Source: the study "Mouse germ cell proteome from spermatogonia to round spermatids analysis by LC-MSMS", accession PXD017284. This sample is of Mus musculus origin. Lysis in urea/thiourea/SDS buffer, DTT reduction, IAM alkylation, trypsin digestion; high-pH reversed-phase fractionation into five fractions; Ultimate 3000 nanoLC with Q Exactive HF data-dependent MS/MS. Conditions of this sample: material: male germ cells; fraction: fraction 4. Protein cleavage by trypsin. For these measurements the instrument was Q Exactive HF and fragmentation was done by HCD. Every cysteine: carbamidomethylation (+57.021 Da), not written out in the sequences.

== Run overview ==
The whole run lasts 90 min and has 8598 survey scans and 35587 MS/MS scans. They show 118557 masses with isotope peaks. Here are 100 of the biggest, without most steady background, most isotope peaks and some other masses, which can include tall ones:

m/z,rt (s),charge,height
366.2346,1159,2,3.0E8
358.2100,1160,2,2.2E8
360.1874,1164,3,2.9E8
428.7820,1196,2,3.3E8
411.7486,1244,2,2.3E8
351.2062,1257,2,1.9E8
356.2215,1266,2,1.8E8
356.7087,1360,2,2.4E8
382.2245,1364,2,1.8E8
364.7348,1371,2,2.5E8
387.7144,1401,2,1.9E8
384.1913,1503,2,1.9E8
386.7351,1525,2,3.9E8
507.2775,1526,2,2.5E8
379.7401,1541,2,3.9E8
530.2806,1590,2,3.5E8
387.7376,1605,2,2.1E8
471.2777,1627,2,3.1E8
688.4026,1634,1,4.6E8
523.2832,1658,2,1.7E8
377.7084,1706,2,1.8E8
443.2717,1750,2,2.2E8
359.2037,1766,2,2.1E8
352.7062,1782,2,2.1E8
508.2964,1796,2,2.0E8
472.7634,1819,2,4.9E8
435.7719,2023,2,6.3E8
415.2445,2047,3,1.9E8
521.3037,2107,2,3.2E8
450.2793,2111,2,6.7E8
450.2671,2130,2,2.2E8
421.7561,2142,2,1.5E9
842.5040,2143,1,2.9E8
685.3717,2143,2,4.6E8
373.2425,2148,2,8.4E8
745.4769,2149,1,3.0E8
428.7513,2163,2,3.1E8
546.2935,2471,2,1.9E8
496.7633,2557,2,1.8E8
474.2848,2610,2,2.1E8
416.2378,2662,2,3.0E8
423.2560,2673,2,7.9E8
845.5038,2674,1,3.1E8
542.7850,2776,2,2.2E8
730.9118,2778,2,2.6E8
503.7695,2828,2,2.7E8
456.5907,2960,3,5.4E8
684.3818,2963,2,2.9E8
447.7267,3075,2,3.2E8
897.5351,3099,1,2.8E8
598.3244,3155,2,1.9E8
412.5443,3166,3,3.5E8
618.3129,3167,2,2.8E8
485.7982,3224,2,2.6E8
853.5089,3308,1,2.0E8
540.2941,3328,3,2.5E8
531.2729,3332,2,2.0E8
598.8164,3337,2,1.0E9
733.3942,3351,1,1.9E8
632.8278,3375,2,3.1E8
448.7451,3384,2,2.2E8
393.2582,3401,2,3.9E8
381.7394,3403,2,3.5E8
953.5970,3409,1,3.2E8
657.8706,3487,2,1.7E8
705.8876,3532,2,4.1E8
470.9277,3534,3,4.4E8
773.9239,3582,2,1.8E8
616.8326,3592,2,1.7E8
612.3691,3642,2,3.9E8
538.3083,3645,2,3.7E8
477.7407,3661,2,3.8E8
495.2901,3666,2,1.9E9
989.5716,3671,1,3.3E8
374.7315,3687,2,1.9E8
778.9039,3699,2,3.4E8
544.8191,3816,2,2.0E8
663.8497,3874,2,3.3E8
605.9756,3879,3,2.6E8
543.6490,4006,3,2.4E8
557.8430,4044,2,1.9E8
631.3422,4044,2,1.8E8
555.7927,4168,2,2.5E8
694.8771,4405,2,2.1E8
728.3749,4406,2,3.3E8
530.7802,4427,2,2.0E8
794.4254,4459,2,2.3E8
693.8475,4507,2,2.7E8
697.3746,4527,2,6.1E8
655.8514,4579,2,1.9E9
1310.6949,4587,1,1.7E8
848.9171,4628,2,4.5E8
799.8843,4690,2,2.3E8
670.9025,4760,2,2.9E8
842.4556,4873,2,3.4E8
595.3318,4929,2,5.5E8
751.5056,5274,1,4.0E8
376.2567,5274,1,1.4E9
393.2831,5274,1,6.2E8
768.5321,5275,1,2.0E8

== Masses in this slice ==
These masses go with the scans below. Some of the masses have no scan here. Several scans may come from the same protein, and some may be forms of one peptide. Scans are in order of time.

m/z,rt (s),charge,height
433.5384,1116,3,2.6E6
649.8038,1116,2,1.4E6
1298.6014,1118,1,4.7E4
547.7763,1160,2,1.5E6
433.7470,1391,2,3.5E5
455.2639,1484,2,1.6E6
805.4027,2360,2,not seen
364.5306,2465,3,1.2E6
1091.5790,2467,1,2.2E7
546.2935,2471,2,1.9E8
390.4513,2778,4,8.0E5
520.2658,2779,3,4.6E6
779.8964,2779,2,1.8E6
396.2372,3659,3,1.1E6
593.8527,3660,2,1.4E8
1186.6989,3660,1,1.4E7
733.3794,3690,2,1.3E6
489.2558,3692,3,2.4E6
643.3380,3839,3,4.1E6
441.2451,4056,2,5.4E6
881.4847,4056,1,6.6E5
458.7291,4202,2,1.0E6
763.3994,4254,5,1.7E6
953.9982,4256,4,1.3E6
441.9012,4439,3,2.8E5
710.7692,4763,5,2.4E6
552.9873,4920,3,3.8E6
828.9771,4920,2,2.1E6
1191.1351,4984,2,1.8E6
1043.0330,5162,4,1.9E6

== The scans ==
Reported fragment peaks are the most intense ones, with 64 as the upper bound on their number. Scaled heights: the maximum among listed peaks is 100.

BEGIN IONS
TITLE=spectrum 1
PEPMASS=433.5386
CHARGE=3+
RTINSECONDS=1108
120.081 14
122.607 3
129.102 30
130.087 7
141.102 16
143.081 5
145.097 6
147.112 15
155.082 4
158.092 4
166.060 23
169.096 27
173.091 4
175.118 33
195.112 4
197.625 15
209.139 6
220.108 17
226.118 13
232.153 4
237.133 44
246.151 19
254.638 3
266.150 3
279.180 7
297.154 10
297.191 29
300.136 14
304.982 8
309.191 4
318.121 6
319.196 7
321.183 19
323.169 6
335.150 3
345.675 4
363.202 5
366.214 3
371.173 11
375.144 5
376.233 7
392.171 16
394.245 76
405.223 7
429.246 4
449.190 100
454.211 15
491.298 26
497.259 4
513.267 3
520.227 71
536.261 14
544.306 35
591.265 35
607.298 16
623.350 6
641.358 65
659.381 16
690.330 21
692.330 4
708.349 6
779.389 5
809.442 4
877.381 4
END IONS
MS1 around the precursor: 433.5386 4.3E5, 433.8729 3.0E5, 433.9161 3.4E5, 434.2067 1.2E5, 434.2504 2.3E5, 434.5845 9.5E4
Ion assignments:
175.12	y1 +R
335.15	y2 +C
392.17	y3 +G
449.19	y4 +G
520.23	y5 +A
591.27	y6 +A
237.13	b2 +VH
405.22	b4 +PA
536.26	b5 +M
607.30	b6 +A
708.35	b7 +T
779.39	b8 +A
158.09	y1-NH3
318.12	y2-NH3
375.14	y3-NH3
690.33	b7-H2O
345.68	b7-H2O++
209.14	a2
300.14	PAM internal
371.17	PAMA internal
Candidate sequences:
- VHPAMATAAGGCR (almost certain)

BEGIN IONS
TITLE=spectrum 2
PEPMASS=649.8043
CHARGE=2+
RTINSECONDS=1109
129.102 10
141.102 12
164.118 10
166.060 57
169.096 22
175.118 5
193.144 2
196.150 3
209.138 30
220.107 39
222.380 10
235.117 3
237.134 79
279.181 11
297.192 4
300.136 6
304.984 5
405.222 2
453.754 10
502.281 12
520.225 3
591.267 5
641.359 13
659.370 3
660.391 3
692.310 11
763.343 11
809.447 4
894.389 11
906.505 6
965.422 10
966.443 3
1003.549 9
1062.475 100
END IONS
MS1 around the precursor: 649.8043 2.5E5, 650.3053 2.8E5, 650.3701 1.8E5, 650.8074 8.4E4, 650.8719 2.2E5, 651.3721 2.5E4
Same neutral mass as scan 1, at another charge and at about the same time. Shared peaks include that scan's b2, b4, y1, y5 and y6.
Ion assignments:
175.12	y1 +R
520.23	y5
591.27	y6 +A
692.31	y7 +T
763.34	y8 +A
894.39	y9 +M
965.42	y10 +A
1062.48	y11 +P
237.13	b2 +VH
405.22	b4 +PA
209.14	a2
141.10	PA-CO internal
169.10	PA internal
235.12	HP internal
300.14	PAM internal
Candidate sequences:
- VHPAMATAAGGCR (almost certain)

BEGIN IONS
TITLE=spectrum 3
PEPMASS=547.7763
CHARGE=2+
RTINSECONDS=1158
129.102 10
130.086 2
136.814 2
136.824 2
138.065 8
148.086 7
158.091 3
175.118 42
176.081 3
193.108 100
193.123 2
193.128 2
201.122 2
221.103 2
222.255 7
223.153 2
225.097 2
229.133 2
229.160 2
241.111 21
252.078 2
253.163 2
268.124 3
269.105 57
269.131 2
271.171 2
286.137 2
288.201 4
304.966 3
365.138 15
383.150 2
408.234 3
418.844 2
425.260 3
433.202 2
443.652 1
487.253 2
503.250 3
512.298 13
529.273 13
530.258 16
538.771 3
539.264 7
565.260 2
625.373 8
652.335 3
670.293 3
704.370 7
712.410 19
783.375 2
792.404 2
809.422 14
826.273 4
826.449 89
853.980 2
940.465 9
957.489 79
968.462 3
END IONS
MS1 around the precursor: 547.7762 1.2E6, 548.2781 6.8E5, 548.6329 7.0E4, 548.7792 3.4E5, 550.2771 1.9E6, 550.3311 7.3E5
Ion assignments:
175.12	y1 +R
288.20	y2 +L
425.26	y3 +H
512.30	y4 +S
625.37	y5 +L
712.41	y6 +S
826.45	y7 +N
957.49	y8 +M
269.11	b2 +HM
383.15	b3 +N
670.29	b6 +SLS
158.09	y1-NH3
408.23	y3-NH3
809.42	y7-NH3
940.47	y8-NH3
365.14	b3-H2O
241.11	a2
538.77	p-H2O++
539.26	p-NH3++
201.12	SL internal
225.10	SH internal
Candidate sequences:
- HMNSLSHLR (almost certain)

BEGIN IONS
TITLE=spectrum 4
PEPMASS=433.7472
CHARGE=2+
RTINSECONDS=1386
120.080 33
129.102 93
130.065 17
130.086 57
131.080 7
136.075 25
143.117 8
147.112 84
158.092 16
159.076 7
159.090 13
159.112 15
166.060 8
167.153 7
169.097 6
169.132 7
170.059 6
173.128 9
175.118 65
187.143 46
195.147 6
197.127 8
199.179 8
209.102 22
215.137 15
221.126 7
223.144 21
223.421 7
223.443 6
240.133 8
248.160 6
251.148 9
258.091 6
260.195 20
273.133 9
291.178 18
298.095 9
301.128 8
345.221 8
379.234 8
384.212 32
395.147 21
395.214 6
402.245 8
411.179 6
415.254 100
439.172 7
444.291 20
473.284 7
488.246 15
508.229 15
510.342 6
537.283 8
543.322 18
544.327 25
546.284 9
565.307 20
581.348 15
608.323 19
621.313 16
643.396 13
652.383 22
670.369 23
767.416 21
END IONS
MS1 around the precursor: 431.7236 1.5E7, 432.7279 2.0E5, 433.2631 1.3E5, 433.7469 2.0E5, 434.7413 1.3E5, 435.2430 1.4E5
Ion assignments:
147.11	y1 +K
260.20	y2 +L
510.34	y4 +HL
670.37	y5 +C
767.42	y6 +P
384.21	y6++
197.13	b2 +VP
129.10	y1-H2O
130.09	y1-NH3
169.13	a2
395.15	PCH internal
411.18	CHL internal
508.23	PCHL internal
621.31	PCHLL internal
Candidate sequences:
- VPCHLLK (more likely than not)

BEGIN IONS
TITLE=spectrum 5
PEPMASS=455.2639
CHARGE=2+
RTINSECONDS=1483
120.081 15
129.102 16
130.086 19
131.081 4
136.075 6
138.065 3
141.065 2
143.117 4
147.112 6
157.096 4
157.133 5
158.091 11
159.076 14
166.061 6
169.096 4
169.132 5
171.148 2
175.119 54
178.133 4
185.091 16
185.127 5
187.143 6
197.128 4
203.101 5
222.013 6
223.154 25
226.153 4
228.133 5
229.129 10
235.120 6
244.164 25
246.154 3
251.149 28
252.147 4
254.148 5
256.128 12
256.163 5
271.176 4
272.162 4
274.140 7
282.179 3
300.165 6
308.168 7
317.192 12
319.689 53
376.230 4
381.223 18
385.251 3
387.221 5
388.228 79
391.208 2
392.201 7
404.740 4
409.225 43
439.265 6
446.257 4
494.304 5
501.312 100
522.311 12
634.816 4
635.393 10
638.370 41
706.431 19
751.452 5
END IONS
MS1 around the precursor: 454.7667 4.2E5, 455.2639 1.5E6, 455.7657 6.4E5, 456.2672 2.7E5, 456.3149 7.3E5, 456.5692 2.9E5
Ion assignments:
175.12	y1 +R
246.15	y2 +A
317.19	y3 +A
388.23	y4 +A
501.31	y5 +L
638.37	y6 +H
319.69	y6++
751.45	y7 +L
376.23	y7++
404.74	y8++ +G
159.08	b2 +TG
272.16	b3 +L
158.09	y1-NH3
229.13	y2-NH3
300.17	y3-NH3
141.07	b2-H2O
254.15	b3-H2O
391.21	b4-H2O
131.08	a2
244.16	a3
446.26	p-H2O++
157.13	LA-CO internal
185.13	LA internal
223.15	LH-CO internal
251.15	LH internal
256.16	LAA internal
308.17	GLH internal
Candidate sequences:
- TGLHLAAAR (almost certain)

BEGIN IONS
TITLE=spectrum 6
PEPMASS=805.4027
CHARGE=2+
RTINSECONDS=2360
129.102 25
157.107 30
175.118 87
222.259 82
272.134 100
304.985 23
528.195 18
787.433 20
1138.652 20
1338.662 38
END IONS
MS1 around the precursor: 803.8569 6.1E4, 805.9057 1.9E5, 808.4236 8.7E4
Ion assignments:
175.12	y1 +R
272.13	b2 +RD
1338.66	b14
157.11	y1-H2O
Candidate sequences:
- RDPVPFPSGSSGPGPR (about even)

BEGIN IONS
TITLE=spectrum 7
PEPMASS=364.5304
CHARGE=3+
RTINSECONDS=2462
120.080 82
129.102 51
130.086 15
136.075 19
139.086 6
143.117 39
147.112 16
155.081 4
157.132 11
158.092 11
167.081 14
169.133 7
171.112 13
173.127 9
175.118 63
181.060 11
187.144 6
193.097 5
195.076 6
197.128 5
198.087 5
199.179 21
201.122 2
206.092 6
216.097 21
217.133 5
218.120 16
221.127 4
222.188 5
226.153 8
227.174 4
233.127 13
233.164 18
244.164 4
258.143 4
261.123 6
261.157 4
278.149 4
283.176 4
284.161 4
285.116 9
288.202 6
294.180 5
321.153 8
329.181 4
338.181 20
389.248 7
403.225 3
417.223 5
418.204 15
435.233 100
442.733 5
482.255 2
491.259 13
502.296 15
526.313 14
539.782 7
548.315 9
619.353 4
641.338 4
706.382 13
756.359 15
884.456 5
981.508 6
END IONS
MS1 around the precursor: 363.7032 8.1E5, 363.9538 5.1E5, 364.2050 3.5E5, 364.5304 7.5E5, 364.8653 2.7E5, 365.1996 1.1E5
Ion assignments:
175.12	y1 +R
338.18	y2 +Y
435.23	y3 +P
218.12	y3++
548.32	y4 +L
619.35	y5 +A
706.38	y6 +S
171.11	b2 +GL
258.14	b3 +S
158.09	y1-NH3
321.15	y2-NH3
417.22	y3-H2O
418.20	y3-NH3
143.12	a2
329.18	LSQ internal
136.08	Imm-Y
Candidate sequences:
- GLSQSALPYR (almost certain)
Apparently also in the isolation window: LLFPPKDDHTLR (4+), giving b2 227.17, y2 288.20, y3 389.25, y6 756.36, y7 884.46, y8 981.51

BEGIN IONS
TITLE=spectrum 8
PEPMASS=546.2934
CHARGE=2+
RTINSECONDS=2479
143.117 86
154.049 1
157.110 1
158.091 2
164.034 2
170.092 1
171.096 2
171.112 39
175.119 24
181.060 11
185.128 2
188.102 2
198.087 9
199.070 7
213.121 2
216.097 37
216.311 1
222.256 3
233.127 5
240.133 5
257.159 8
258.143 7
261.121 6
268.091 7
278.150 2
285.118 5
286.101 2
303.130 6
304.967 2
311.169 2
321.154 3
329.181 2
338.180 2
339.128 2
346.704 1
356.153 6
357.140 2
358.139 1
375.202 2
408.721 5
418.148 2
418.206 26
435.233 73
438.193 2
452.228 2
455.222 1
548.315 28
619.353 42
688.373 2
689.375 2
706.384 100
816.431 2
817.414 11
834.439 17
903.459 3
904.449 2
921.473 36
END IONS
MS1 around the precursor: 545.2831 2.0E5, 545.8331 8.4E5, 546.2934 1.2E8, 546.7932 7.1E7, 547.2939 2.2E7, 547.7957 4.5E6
Same neutral mass as scan 7, in a different charge state and at about the same time. Recurring here: that scan's b2, b3, y1, y2, y3, y4, y5 and y6.
Ion assignments:
175.12	y1 +R
338.18	y2 +Y
435.23	y3 +P
548.32	y4 +L
619.35	y5 +A
706.38	y6 +S
834.44	y7 +Q
921.47	y8 +S
171.11	b2 +GL
258.14	b3 +S
158.09	y1-NH3
321.15	y2-NH3
418.21	y3-NH3
688.37	y6-H2O
816.43	y7-H2O
817.41	y7-NH3
408.72	y7-H2O++
903.46	y8-H2O
904.45	y8-NH3
240.13	b3-H2O
455.22	b5-H2O
143.12	a2
185.13	AL internal
188.10	SQ-CO internal
198.09	SQ-H2O internal
216.10	SQ internal
233.13	PY-CO internal
261.12	PY internal
285.12	SQS-H2O internal
303.13	SQS internal
311.17	LSQ-H2O internal
329.18	LSQ internal
Candidate sequences:
- GLSQSALPYR (almost certain)

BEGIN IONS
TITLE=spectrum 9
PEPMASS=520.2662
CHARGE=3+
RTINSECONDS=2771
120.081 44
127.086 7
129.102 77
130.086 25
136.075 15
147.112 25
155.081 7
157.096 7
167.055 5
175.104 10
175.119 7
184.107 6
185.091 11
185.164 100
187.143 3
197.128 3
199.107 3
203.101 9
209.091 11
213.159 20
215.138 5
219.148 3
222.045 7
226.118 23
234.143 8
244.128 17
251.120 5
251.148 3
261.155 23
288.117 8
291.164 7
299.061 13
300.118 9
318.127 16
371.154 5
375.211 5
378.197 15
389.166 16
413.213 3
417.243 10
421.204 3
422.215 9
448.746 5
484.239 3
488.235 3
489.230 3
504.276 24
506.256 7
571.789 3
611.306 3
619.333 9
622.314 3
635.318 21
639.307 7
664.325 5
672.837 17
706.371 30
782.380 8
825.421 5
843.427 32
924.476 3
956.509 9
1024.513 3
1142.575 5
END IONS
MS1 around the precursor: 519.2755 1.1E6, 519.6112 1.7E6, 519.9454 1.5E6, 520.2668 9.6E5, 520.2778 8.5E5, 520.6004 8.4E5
Ion assignments:
147.11	y1 +K
261.16	y2 +N
417.24	y4 +GV
504.28	y5 +S
635.32	y6 +M
782.38	y7 +F
1024.51	y9 +EL
244.13	b2 +DK
664.33	b5 +YKE
924.48	b7 +LF
571.79	b9++ +MS
129.10	y1-H2O
130.09	y1-NH3
226.12	b2-H2O
421.20	YKE internal
120.08	Imm-F
136.08	Imm-Y
Candidate sequences:
- DKYKELFMSGVNK (almost certain)
Apparently also in the isolation window: VITTDALHSLQSGSK (3+), giving b2 213.16, y2 234.14, y3 291.16, y4 378.20, y5 506.26, y7 706.37, y8 843.43, y9 956.51, y11 1142.58

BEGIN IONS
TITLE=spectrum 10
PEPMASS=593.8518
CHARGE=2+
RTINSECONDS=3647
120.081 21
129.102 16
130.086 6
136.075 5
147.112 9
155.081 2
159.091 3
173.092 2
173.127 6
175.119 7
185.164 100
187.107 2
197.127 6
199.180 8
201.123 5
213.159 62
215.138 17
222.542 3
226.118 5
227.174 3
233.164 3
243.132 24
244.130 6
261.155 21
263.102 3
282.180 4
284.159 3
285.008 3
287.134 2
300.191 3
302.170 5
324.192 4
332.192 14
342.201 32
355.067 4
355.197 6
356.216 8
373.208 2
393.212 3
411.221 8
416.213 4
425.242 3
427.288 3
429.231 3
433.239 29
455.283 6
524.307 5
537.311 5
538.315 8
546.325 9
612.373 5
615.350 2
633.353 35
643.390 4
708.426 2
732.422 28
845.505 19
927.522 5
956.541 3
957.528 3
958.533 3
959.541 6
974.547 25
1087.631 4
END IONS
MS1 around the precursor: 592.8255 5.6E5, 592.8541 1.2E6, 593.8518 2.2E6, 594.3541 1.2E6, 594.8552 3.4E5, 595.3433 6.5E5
Ion assignments:
147.11	y1 +K
261.16	y2 +N
332.19	y3 +A
433.24	y4 +T
546.33	y5 +I
633.35	y6 +S
732.42	y7 +V
845.51	y8 +L
974.55	y9 +E
1087.63	y10 +L
213.16	b2 +VL
342.20	b3 +E
455.28	b4 +L
129.10	y1-H2O
130.09	y1-NH3
244.13	y2-NH3
416.21	y4-NH3
956.54	y9-H2O
957.53	y9-NH3
324.19	b3-H2O
185.16	a2
427.29	a4
155.08	TA-H2O internal
173.09	TA internal
173.13	SI-CO internal
187.11	VS internal
197.13	IT-H2O internal
201.12	SI internal
215.14	IT internal
243.13	LE internal
282.18	LVS-H2O internal
284.16	SIT-H2O internal
287.13	TAN internal
300.19	LVS internal
302.17	SIT internal
356.22	LEL internal
373.21	SITA internal
429.23	ELVS internal
958.53	y9-NH3 M+1
Candidate sequences:
- VLELVSITANK (almost certain)

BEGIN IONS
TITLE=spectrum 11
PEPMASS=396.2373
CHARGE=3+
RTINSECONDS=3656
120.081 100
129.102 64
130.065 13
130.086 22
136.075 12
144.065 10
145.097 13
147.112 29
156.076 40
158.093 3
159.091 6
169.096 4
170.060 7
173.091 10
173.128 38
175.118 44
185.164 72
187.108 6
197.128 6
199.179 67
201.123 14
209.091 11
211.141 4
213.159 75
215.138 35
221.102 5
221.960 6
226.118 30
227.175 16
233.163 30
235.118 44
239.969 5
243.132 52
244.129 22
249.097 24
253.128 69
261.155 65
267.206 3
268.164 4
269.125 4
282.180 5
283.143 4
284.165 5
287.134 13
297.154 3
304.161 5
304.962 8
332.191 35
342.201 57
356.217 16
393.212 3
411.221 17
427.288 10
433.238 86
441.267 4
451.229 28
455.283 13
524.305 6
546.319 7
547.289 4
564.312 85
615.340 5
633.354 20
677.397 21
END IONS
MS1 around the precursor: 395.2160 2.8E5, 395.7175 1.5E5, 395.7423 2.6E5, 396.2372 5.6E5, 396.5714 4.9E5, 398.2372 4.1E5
Same neutral mass as scan 10, at another charge and at about the same time. Shared peaks include scan 10's b3, b4, y1, y2, y3, y4, y5 and y6.
Ion assignments:
147.11	y1 +K
261.16	y2 +N
332.19	y3 +A
433.24	y4 +T
546.32	y5 +I
633.35	y6 +S
213.16	b2 +VL
342.20	b3 +E
455.28	b4 +L
129.10	y1-H2O
130.09	y1-NH3
244.13	y2-NH3
615.34	y6-H2O
185.16	a2
427.29	a4
269.13	TAN-H2O internal
287.13	TAN internal
356.22	LEL internal
Candidate sequences:
- VLELVSITANK (almost certain)

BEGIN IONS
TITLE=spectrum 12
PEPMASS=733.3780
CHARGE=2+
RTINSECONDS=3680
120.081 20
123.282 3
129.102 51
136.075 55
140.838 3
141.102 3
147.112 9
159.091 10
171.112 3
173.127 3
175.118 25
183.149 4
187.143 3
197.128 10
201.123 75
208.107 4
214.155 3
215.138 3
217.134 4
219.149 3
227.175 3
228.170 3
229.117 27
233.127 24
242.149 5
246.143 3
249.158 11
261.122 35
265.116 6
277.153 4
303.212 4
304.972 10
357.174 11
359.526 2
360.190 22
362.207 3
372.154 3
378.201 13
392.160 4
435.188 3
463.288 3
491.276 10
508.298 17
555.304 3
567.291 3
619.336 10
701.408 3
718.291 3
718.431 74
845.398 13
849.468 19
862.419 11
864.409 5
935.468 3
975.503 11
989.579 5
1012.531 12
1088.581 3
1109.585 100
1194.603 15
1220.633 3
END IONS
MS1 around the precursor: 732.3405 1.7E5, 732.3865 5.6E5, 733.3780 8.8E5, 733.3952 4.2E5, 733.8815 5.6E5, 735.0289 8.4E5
Ion assignments:
175.12	y1 +R
508.30	y4 +PHV
718.43	y6 +PL
849.47	y7 +M
1012.53	y8 +Y
1109.59	y9 +P
555.30	y9++
619.34	y10++ +Q
229.12	b2 +DL
357.17	b3 +Q
845.40	b7
491.28	y4-NH3
701.41	y6-NH3
1220.63	y10-NH3
201.12	a2
214.16	LQ-CO internal
233.13	PY-CO internal
242.15	LQ internal
261.12	PY internal
392.16	PYM internal
136.08	Imm-Y
Candidate sequences:
- DLQPYMPLPHVR (almost certain)

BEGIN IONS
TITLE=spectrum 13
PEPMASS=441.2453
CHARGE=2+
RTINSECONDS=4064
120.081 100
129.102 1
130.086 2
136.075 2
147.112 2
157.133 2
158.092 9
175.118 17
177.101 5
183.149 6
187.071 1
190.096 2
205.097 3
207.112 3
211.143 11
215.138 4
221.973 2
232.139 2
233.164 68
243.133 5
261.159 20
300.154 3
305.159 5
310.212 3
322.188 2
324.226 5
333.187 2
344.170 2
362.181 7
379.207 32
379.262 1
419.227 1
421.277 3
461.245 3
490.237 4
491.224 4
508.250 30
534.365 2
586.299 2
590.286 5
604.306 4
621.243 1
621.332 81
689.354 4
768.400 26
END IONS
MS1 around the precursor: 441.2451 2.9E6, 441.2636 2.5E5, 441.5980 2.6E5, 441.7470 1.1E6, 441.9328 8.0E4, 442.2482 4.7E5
Ion assignments:
175.12	y1 +R
322.19	y2 +F
379.21	y3 +G
508.25	y4 +E
621.33	y5 +L
768.40	y6 +F
261.16	b2 +LF
158.09	y1-NH3
305.16	y2-NH3
362.18	y3-NH3
490.24	y4-H2O
491.22	y4-NH3
604.31	y5-NH3
233.16	a2
177.10	GF-CO internal
187.07	EG internal
205.10	GF internal
215.14	LE-CO internal
243.13	LE internal
300.15	LEG internal
120.08	Imm-F
Candidate sequences:
- LFLEGFR (almost certain)

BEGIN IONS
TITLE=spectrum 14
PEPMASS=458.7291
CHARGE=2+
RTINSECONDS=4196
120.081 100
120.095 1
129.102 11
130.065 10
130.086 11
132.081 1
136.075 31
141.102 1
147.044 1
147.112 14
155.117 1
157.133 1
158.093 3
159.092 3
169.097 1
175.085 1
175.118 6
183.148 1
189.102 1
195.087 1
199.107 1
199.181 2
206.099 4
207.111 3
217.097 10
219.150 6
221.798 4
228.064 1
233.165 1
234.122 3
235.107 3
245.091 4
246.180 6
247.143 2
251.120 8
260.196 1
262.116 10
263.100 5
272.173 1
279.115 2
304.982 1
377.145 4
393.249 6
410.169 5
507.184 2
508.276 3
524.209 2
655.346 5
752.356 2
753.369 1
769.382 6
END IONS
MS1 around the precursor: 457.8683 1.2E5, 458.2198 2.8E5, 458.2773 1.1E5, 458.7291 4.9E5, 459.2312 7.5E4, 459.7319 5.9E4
Ion assignments:
147.11	y1 +K
246.18	y2 +V
393.25	y3 +F
508.28	y4 +D
655.35	y5 +F
769.38	y6 +N
262.12	b2 +FN
524.21	b4 +FD
129.10	y1-H2O
130.09	y1-NH3
752.36	y6-NH3
245.09	b2-NH3
507.18	b4-NH3
234.12	a2
219.15	FV-CO internal
235.11	FD-CO internal
247.14	FV internal
263.10	FD internal
377.15	NFD internal
410.17	FDF internal
120.08	Imm-F
Candidate sequences:
- FNFDFVK (almost certain)

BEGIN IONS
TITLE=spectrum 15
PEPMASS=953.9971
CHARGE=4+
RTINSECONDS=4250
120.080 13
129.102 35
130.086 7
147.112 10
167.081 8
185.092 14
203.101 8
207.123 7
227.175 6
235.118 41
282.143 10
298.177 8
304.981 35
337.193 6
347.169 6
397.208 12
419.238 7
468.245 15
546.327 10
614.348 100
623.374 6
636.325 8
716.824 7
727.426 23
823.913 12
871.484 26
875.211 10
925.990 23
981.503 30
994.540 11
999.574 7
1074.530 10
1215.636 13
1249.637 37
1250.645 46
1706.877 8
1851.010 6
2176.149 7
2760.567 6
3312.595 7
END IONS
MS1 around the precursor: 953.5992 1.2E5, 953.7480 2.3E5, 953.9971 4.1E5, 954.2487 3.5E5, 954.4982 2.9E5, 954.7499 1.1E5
Ion assignments:
147.11	y1 +K
546.33	y5
871.48	y8 +PLD
999.57	y9 +K
1215.64	y11 +SE
1851.01	y18
925.99	y18++
203.10	b2 +TT
981.50	b18++
1249.64	b24++
129.10	y1-H2O
130.09	y1-NH3
185.09	b2-H2O
298.18	b3-H2O
282.14	PPS internal
397.21	PLDA internal
419.24	IPHA internal
Candidate sequences:
- TTIPHALLTWRPTSGEAEPPSPSAVSEKPLDAISQK with an M+1 precursor (about even)

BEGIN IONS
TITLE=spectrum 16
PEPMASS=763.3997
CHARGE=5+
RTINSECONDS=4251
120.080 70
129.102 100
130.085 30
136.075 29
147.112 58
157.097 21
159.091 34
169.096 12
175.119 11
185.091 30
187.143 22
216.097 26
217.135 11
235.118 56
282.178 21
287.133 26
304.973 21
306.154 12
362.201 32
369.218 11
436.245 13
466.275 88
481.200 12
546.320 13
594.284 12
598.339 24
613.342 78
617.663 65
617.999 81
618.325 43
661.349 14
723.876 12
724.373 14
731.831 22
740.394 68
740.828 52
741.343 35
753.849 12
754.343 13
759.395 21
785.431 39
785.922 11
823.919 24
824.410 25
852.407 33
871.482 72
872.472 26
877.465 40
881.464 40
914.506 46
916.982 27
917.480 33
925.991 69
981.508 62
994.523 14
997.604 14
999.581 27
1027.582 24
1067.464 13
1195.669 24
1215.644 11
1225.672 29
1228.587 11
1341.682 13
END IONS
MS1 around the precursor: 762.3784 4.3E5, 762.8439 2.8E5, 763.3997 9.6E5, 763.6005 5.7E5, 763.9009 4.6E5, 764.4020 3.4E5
Ion assignments:
147.11	y1 +K
362.20	y3 +SQ
546.32	y5 +AI
661.35	y6 +D
871.48	y8 +PL
436.25	y8++
999.58	y9 +K
1215.64	y11 +SE
785.43	y15++
877.47	y17++ +PS
925.99	y18++ +P
617.66	y18+++
881.46	b16++
916.98	b17++ +A
981.51	b18++ +E
129.10	y1-H2O
130.09	y1-NH3
917.48	y18-NH3++
185.09	b2-H2O
306.15	PHA internal
159.09	Imm-W
618.00	y18+++ M+1
Candidate sequences:
- TTIPHALLTWRPTSGEAEPPSPSAVSEKPLDAISQK with an M+1 precursor (highly likely)

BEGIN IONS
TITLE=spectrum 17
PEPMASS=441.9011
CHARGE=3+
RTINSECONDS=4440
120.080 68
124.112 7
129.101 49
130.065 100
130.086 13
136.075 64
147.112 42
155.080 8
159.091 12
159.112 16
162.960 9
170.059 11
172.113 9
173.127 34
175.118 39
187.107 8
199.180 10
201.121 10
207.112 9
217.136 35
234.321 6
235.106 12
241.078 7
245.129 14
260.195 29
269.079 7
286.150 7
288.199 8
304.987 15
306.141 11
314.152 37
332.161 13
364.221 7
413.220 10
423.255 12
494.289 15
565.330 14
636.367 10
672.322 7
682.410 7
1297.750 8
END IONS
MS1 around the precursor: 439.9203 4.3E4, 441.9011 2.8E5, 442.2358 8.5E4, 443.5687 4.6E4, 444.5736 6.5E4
Ion assignments:
147.11	y1 +K
260.20	y2 +L
423.26	y3 +Y
494.29	y4 +A
565.33	y5 +A
636.37	y6 +A
245.13	b2 +ML
332.16	b3 +S
129.10	y1-H2O
130.09	y1-NH3
314.15	b3-H2O
413.22	b4-H2O
217.14	a2
306.14	AAY internal
136.08	Imm-Y
Candidate sequences:
- MLSVQEAAAYLK (almost certain)

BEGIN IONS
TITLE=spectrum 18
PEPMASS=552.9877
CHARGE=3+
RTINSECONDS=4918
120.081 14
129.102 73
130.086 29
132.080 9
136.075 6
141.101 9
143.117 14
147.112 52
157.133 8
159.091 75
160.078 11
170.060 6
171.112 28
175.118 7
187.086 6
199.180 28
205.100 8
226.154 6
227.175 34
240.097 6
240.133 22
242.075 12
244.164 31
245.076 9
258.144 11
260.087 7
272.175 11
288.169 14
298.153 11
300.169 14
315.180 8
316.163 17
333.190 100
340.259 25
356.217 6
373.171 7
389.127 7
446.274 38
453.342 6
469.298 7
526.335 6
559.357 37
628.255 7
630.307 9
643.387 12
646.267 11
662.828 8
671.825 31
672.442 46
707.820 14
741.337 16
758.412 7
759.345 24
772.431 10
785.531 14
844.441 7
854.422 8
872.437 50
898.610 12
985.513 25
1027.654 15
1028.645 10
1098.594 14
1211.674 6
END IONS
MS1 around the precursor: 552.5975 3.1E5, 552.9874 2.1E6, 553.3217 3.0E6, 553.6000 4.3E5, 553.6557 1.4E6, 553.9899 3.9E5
Ion assignments:
147.11	y1 +K
333.19	y2 +W
446.27	y3 +L
559.36	y4 +L
672.44	y5 +L
785.53	y6 +I
898.61	y7 +L
1027.65	y8 +E
772.43	y13++
171.11	b2 +LG
258.14	b3 +S
373.17	b4 +D
630.31	b6 +EK
759.35	b7 +E
872.44	b8 +L
985.51	b9 +I
1098.59	b10 +L
1211.67	b11 +L
129.10	y1-H2O
130.09	y1-NH3
315.18	y2-H2O
316.16	y2-NH3
240.13	b3-H2O
741.34	b7-H2O
854.42	b8-H2O
143.12	a2
844.44	a8
199.18	LI-CO internal
227.18	LI internal
242.08	GSD-H2O internal
245.08	DE internal
260.09	GSD internal
272.18	LW-CO internal
300.17	LW internal
340.26	LIL internal
356.22	ELI internal
389.13	GSDE internal
453.34	LILL internal
469.30	ELIL internal
526.34	LLLW internal
159.09	Imm-W
Candidate sequences:
- LGSDEKELILLLWK (almost certain)

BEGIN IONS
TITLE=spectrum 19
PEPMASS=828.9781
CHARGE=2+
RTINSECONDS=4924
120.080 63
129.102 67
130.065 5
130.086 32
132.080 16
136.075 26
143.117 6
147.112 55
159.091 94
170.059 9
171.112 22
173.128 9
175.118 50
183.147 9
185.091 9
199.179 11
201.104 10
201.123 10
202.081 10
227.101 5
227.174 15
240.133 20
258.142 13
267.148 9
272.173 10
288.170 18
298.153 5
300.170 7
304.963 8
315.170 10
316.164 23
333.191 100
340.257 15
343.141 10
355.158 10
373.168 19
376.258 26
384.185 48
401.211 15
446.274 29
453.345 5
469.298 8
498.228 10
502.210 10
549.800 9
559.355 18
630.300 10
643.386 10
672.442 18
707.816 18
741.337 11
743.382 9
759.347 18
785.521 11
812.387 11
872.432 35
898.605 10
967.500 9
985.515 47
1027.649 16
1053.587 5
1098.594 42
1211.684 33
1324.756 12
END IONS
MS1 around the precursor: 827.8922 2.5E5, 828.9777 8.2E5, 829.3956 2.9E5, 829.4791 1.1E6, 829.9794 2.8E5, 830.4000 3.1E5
Same neutral mass as scan 18, at another charge and at about the same time. Shared peaks include that scan's y1, y2, y3, y4, y5, y6, y7 and y8.
Ion assignments:
147.11	y1 +K
333.19	y2 +W
446.27	y3 +L
559.36	y4 +L
672.44	y5 +L
785.52	y6 +I
898.61	y7 +L
1027.65	y8 +E
171.11	b2 +LG
258.14	b3 +S
373.17	b4 +D
502.21	b5 +E
630.30	b6 +K
759.35	b7 +E
872.43	b8 +L
985.52	b9 +I
1098.59	b10 +L
549.80	b10++
1211.68	b11 +L
1324.76	b12 +L
129.10	y1-H2O
130.09	y1-NH3
316.16	y2-NH3
240.13	b3-H2O
355.16	b4-H2O
741.34	b7-H2O
967.50	b9-H2O
143.12	a2
199.18	LI-CO internal
227.17	LI internal
272.17	LW-CO internal
300.17	LW internal
340.26	LIL internal
469.30	ELIL internal
159.09	Imm-W
Candidate sequences:
- LGSDEKELILLLWK (almost certain)

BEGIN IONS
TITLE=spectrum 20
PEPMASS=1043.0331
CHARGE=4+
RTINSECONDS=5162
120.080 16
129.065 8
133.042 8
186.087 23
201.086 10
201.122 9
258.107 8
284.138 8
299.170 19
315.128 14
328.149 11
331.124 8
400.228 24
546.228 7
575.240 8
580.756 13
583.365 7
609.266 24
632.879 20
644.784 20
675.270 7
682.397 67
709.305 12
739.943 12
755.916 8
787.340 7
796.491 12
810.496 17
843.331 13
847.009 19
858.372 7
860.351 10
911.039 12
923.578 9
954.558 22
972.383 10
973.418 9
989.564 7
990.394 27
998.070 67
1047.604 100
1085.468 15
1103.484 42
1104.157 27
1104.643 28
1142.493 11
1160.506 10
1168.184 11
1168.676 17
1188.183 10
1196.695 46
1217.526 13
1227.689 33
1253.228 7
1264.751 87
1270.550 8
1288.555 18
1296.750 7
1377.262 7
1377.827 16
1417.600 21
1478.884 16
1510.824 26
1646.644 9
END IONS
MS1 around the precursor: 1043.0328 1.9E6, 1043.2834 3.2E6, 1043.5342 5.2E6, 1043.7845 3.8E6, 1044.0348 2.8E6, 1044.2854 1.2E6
Ion assignments:
400.23	y4
682.40	y7 +PGK
810.50	y8 +K
923.58	y9 +L
1264.75	y12 +PLM
632.88	y12++
1377.83	y13 +L
1478.88	y14 +T
739.94	y14++
796.49	y15++ +L
847.01	y16++ +T
911.04	y17++ +Q
954.56	y18++ +S
998.07	y19++ +S
1047.60	y20++ +V
1104.16	y21++ +I
1168.18	y22++ +Q
1196.70	y23++ +G
1253.23	y24++ +L
1296.75	y25++ +S
328.15	b3 +TPE
843.33	b8
990.39	b9 +F
1103.48	b10 +L
1160.51	b11 +G
1217.53	b12 +G
1288.56	b13 +A
1417.60	b14 +E
989.56	y19-NH3++
1188.18	y23-NH3++
972.38	b9-H2O
1085.47	b10-H2O
1142.49	b11-H2O
1270.55	b13-H2O
1646.64	b16-H2O
129.07	GA internal
186.09	GQ internal
201.09	AE internal
201.12	SL internal
258.11	GAE internal
299.17	LGQ internal
315.13	GGAE internal
583.37	PLMLK internal
120.08	Imm-F
133.04	Imm-C(cam)
1168.68	y22++ M+1
Candidate sequences:
- TPELGDDDFLGGAECSLGQIVSSQTLTLPLMLKPGKPAGR (highly likely)
- PTELGDDDFLGGAECSLGQIVSSQTLTLPLMLKPGKPAGR (less likely)
The order of two neighbouring residues is in doubt.

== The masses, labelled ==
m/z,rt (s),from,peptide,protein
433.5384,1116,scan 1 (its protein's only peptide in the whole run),VHPAMATAAGGCR,Sf1 (rests on one peptide)
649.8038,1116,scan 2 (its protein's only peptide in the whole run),VHPAMATAAGGCR,Sf1 (rests on one peptide)
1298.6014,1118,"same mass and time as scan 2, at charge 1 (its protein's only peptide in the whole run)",VHPAMATAAGGCR,Sf1 (rests on one peptide)
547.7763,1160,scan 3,HMNSLSHLR,Lemd3
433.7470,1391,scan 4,VPCHLLK (uncertain),"Usp40, if the peptide is right"
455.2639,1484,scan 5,TGLHLAAAR,Ankrd46
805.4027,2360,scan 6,RDPVPFPSGSSGPGPR (uncertain),"Mbd2, if the peptide is right"
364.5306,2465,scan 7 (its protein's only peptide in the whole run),GLSQSALPYR,Rps13 (rests on one peptide)
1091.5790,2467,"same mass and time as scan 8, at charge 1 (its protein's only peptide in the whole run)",GLSQSALPYR,Rps13 (rests on one peptide)
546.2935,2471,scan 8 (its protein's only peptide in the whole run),GLSQSALPYR,Rps13 (rests on one peptide)
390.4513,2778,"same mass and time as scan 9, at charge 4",DKYKELFMSGVNK,Slc25a31
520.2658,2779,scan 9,DKYKELFMSGVNK,Slc25a31
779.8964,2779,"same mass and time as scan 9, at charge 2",DKYKELFMSGVNK,Slc25a31
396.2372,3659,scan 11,VLELVSITANK,Shmt2
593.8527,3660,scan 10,VLELVSITANK,Shmt2
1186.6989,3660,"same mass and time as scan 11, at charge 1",VLELVSITANK,Shmt2
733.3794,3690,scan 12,DLQPYMPLPHVR,Lemd3
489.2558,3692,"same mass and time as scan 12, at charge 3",DLQPYMPLPHVR,Lemd3
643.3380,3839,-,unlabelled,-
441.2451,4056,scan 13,LFLEGFR,Arfgef1
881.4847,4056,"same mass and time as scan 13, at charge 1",LFLEGFR,Arfgef1
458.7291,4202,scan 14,FNFDFVK,Usp40
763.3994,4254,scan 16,TTIPHALLTWRPTSGEAEPPSPSAVSEKPLDAISQK with an M+1 precursor,Arfgef1
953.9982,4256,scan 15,TTIPHALLTWRPTSGEAEPPSPSAVSEKPLDAISQK with an M+1 precursor (uncertain),"Arfgef1, if the peptide is right"
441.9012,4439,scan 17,MLSVQEAAAYLK,Lemd3
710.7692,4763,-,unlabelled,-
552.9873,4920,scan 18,LGSDEKELILLLWK,Esrp1
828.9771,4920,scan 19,LGSDEKELILLLWK,Esrp1
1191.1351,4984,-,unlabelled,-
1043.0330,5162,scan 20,TPELGDDDFLGGAECSLGQIVSSQTLTLPLMLKPGKPAGR,Cpne1

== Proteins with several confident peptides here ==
- Scans 3, 12 and 17: 3 peptides of Inner nuclear membrane protein Man1 (Lemd3, Q9WU40). These scans cover residues 564-575, 699-710 and 901-909 of its 921 residues.
- Scans 13 and 16: 2 peptides of Brefeldin A-inhibited guanine nucleotide-exchange protein 1 (Arfgef1, G3X9K3). These scans cover residues 780-786 and 1530-1565 of its 1846 residues. Scan 15 may belong here too.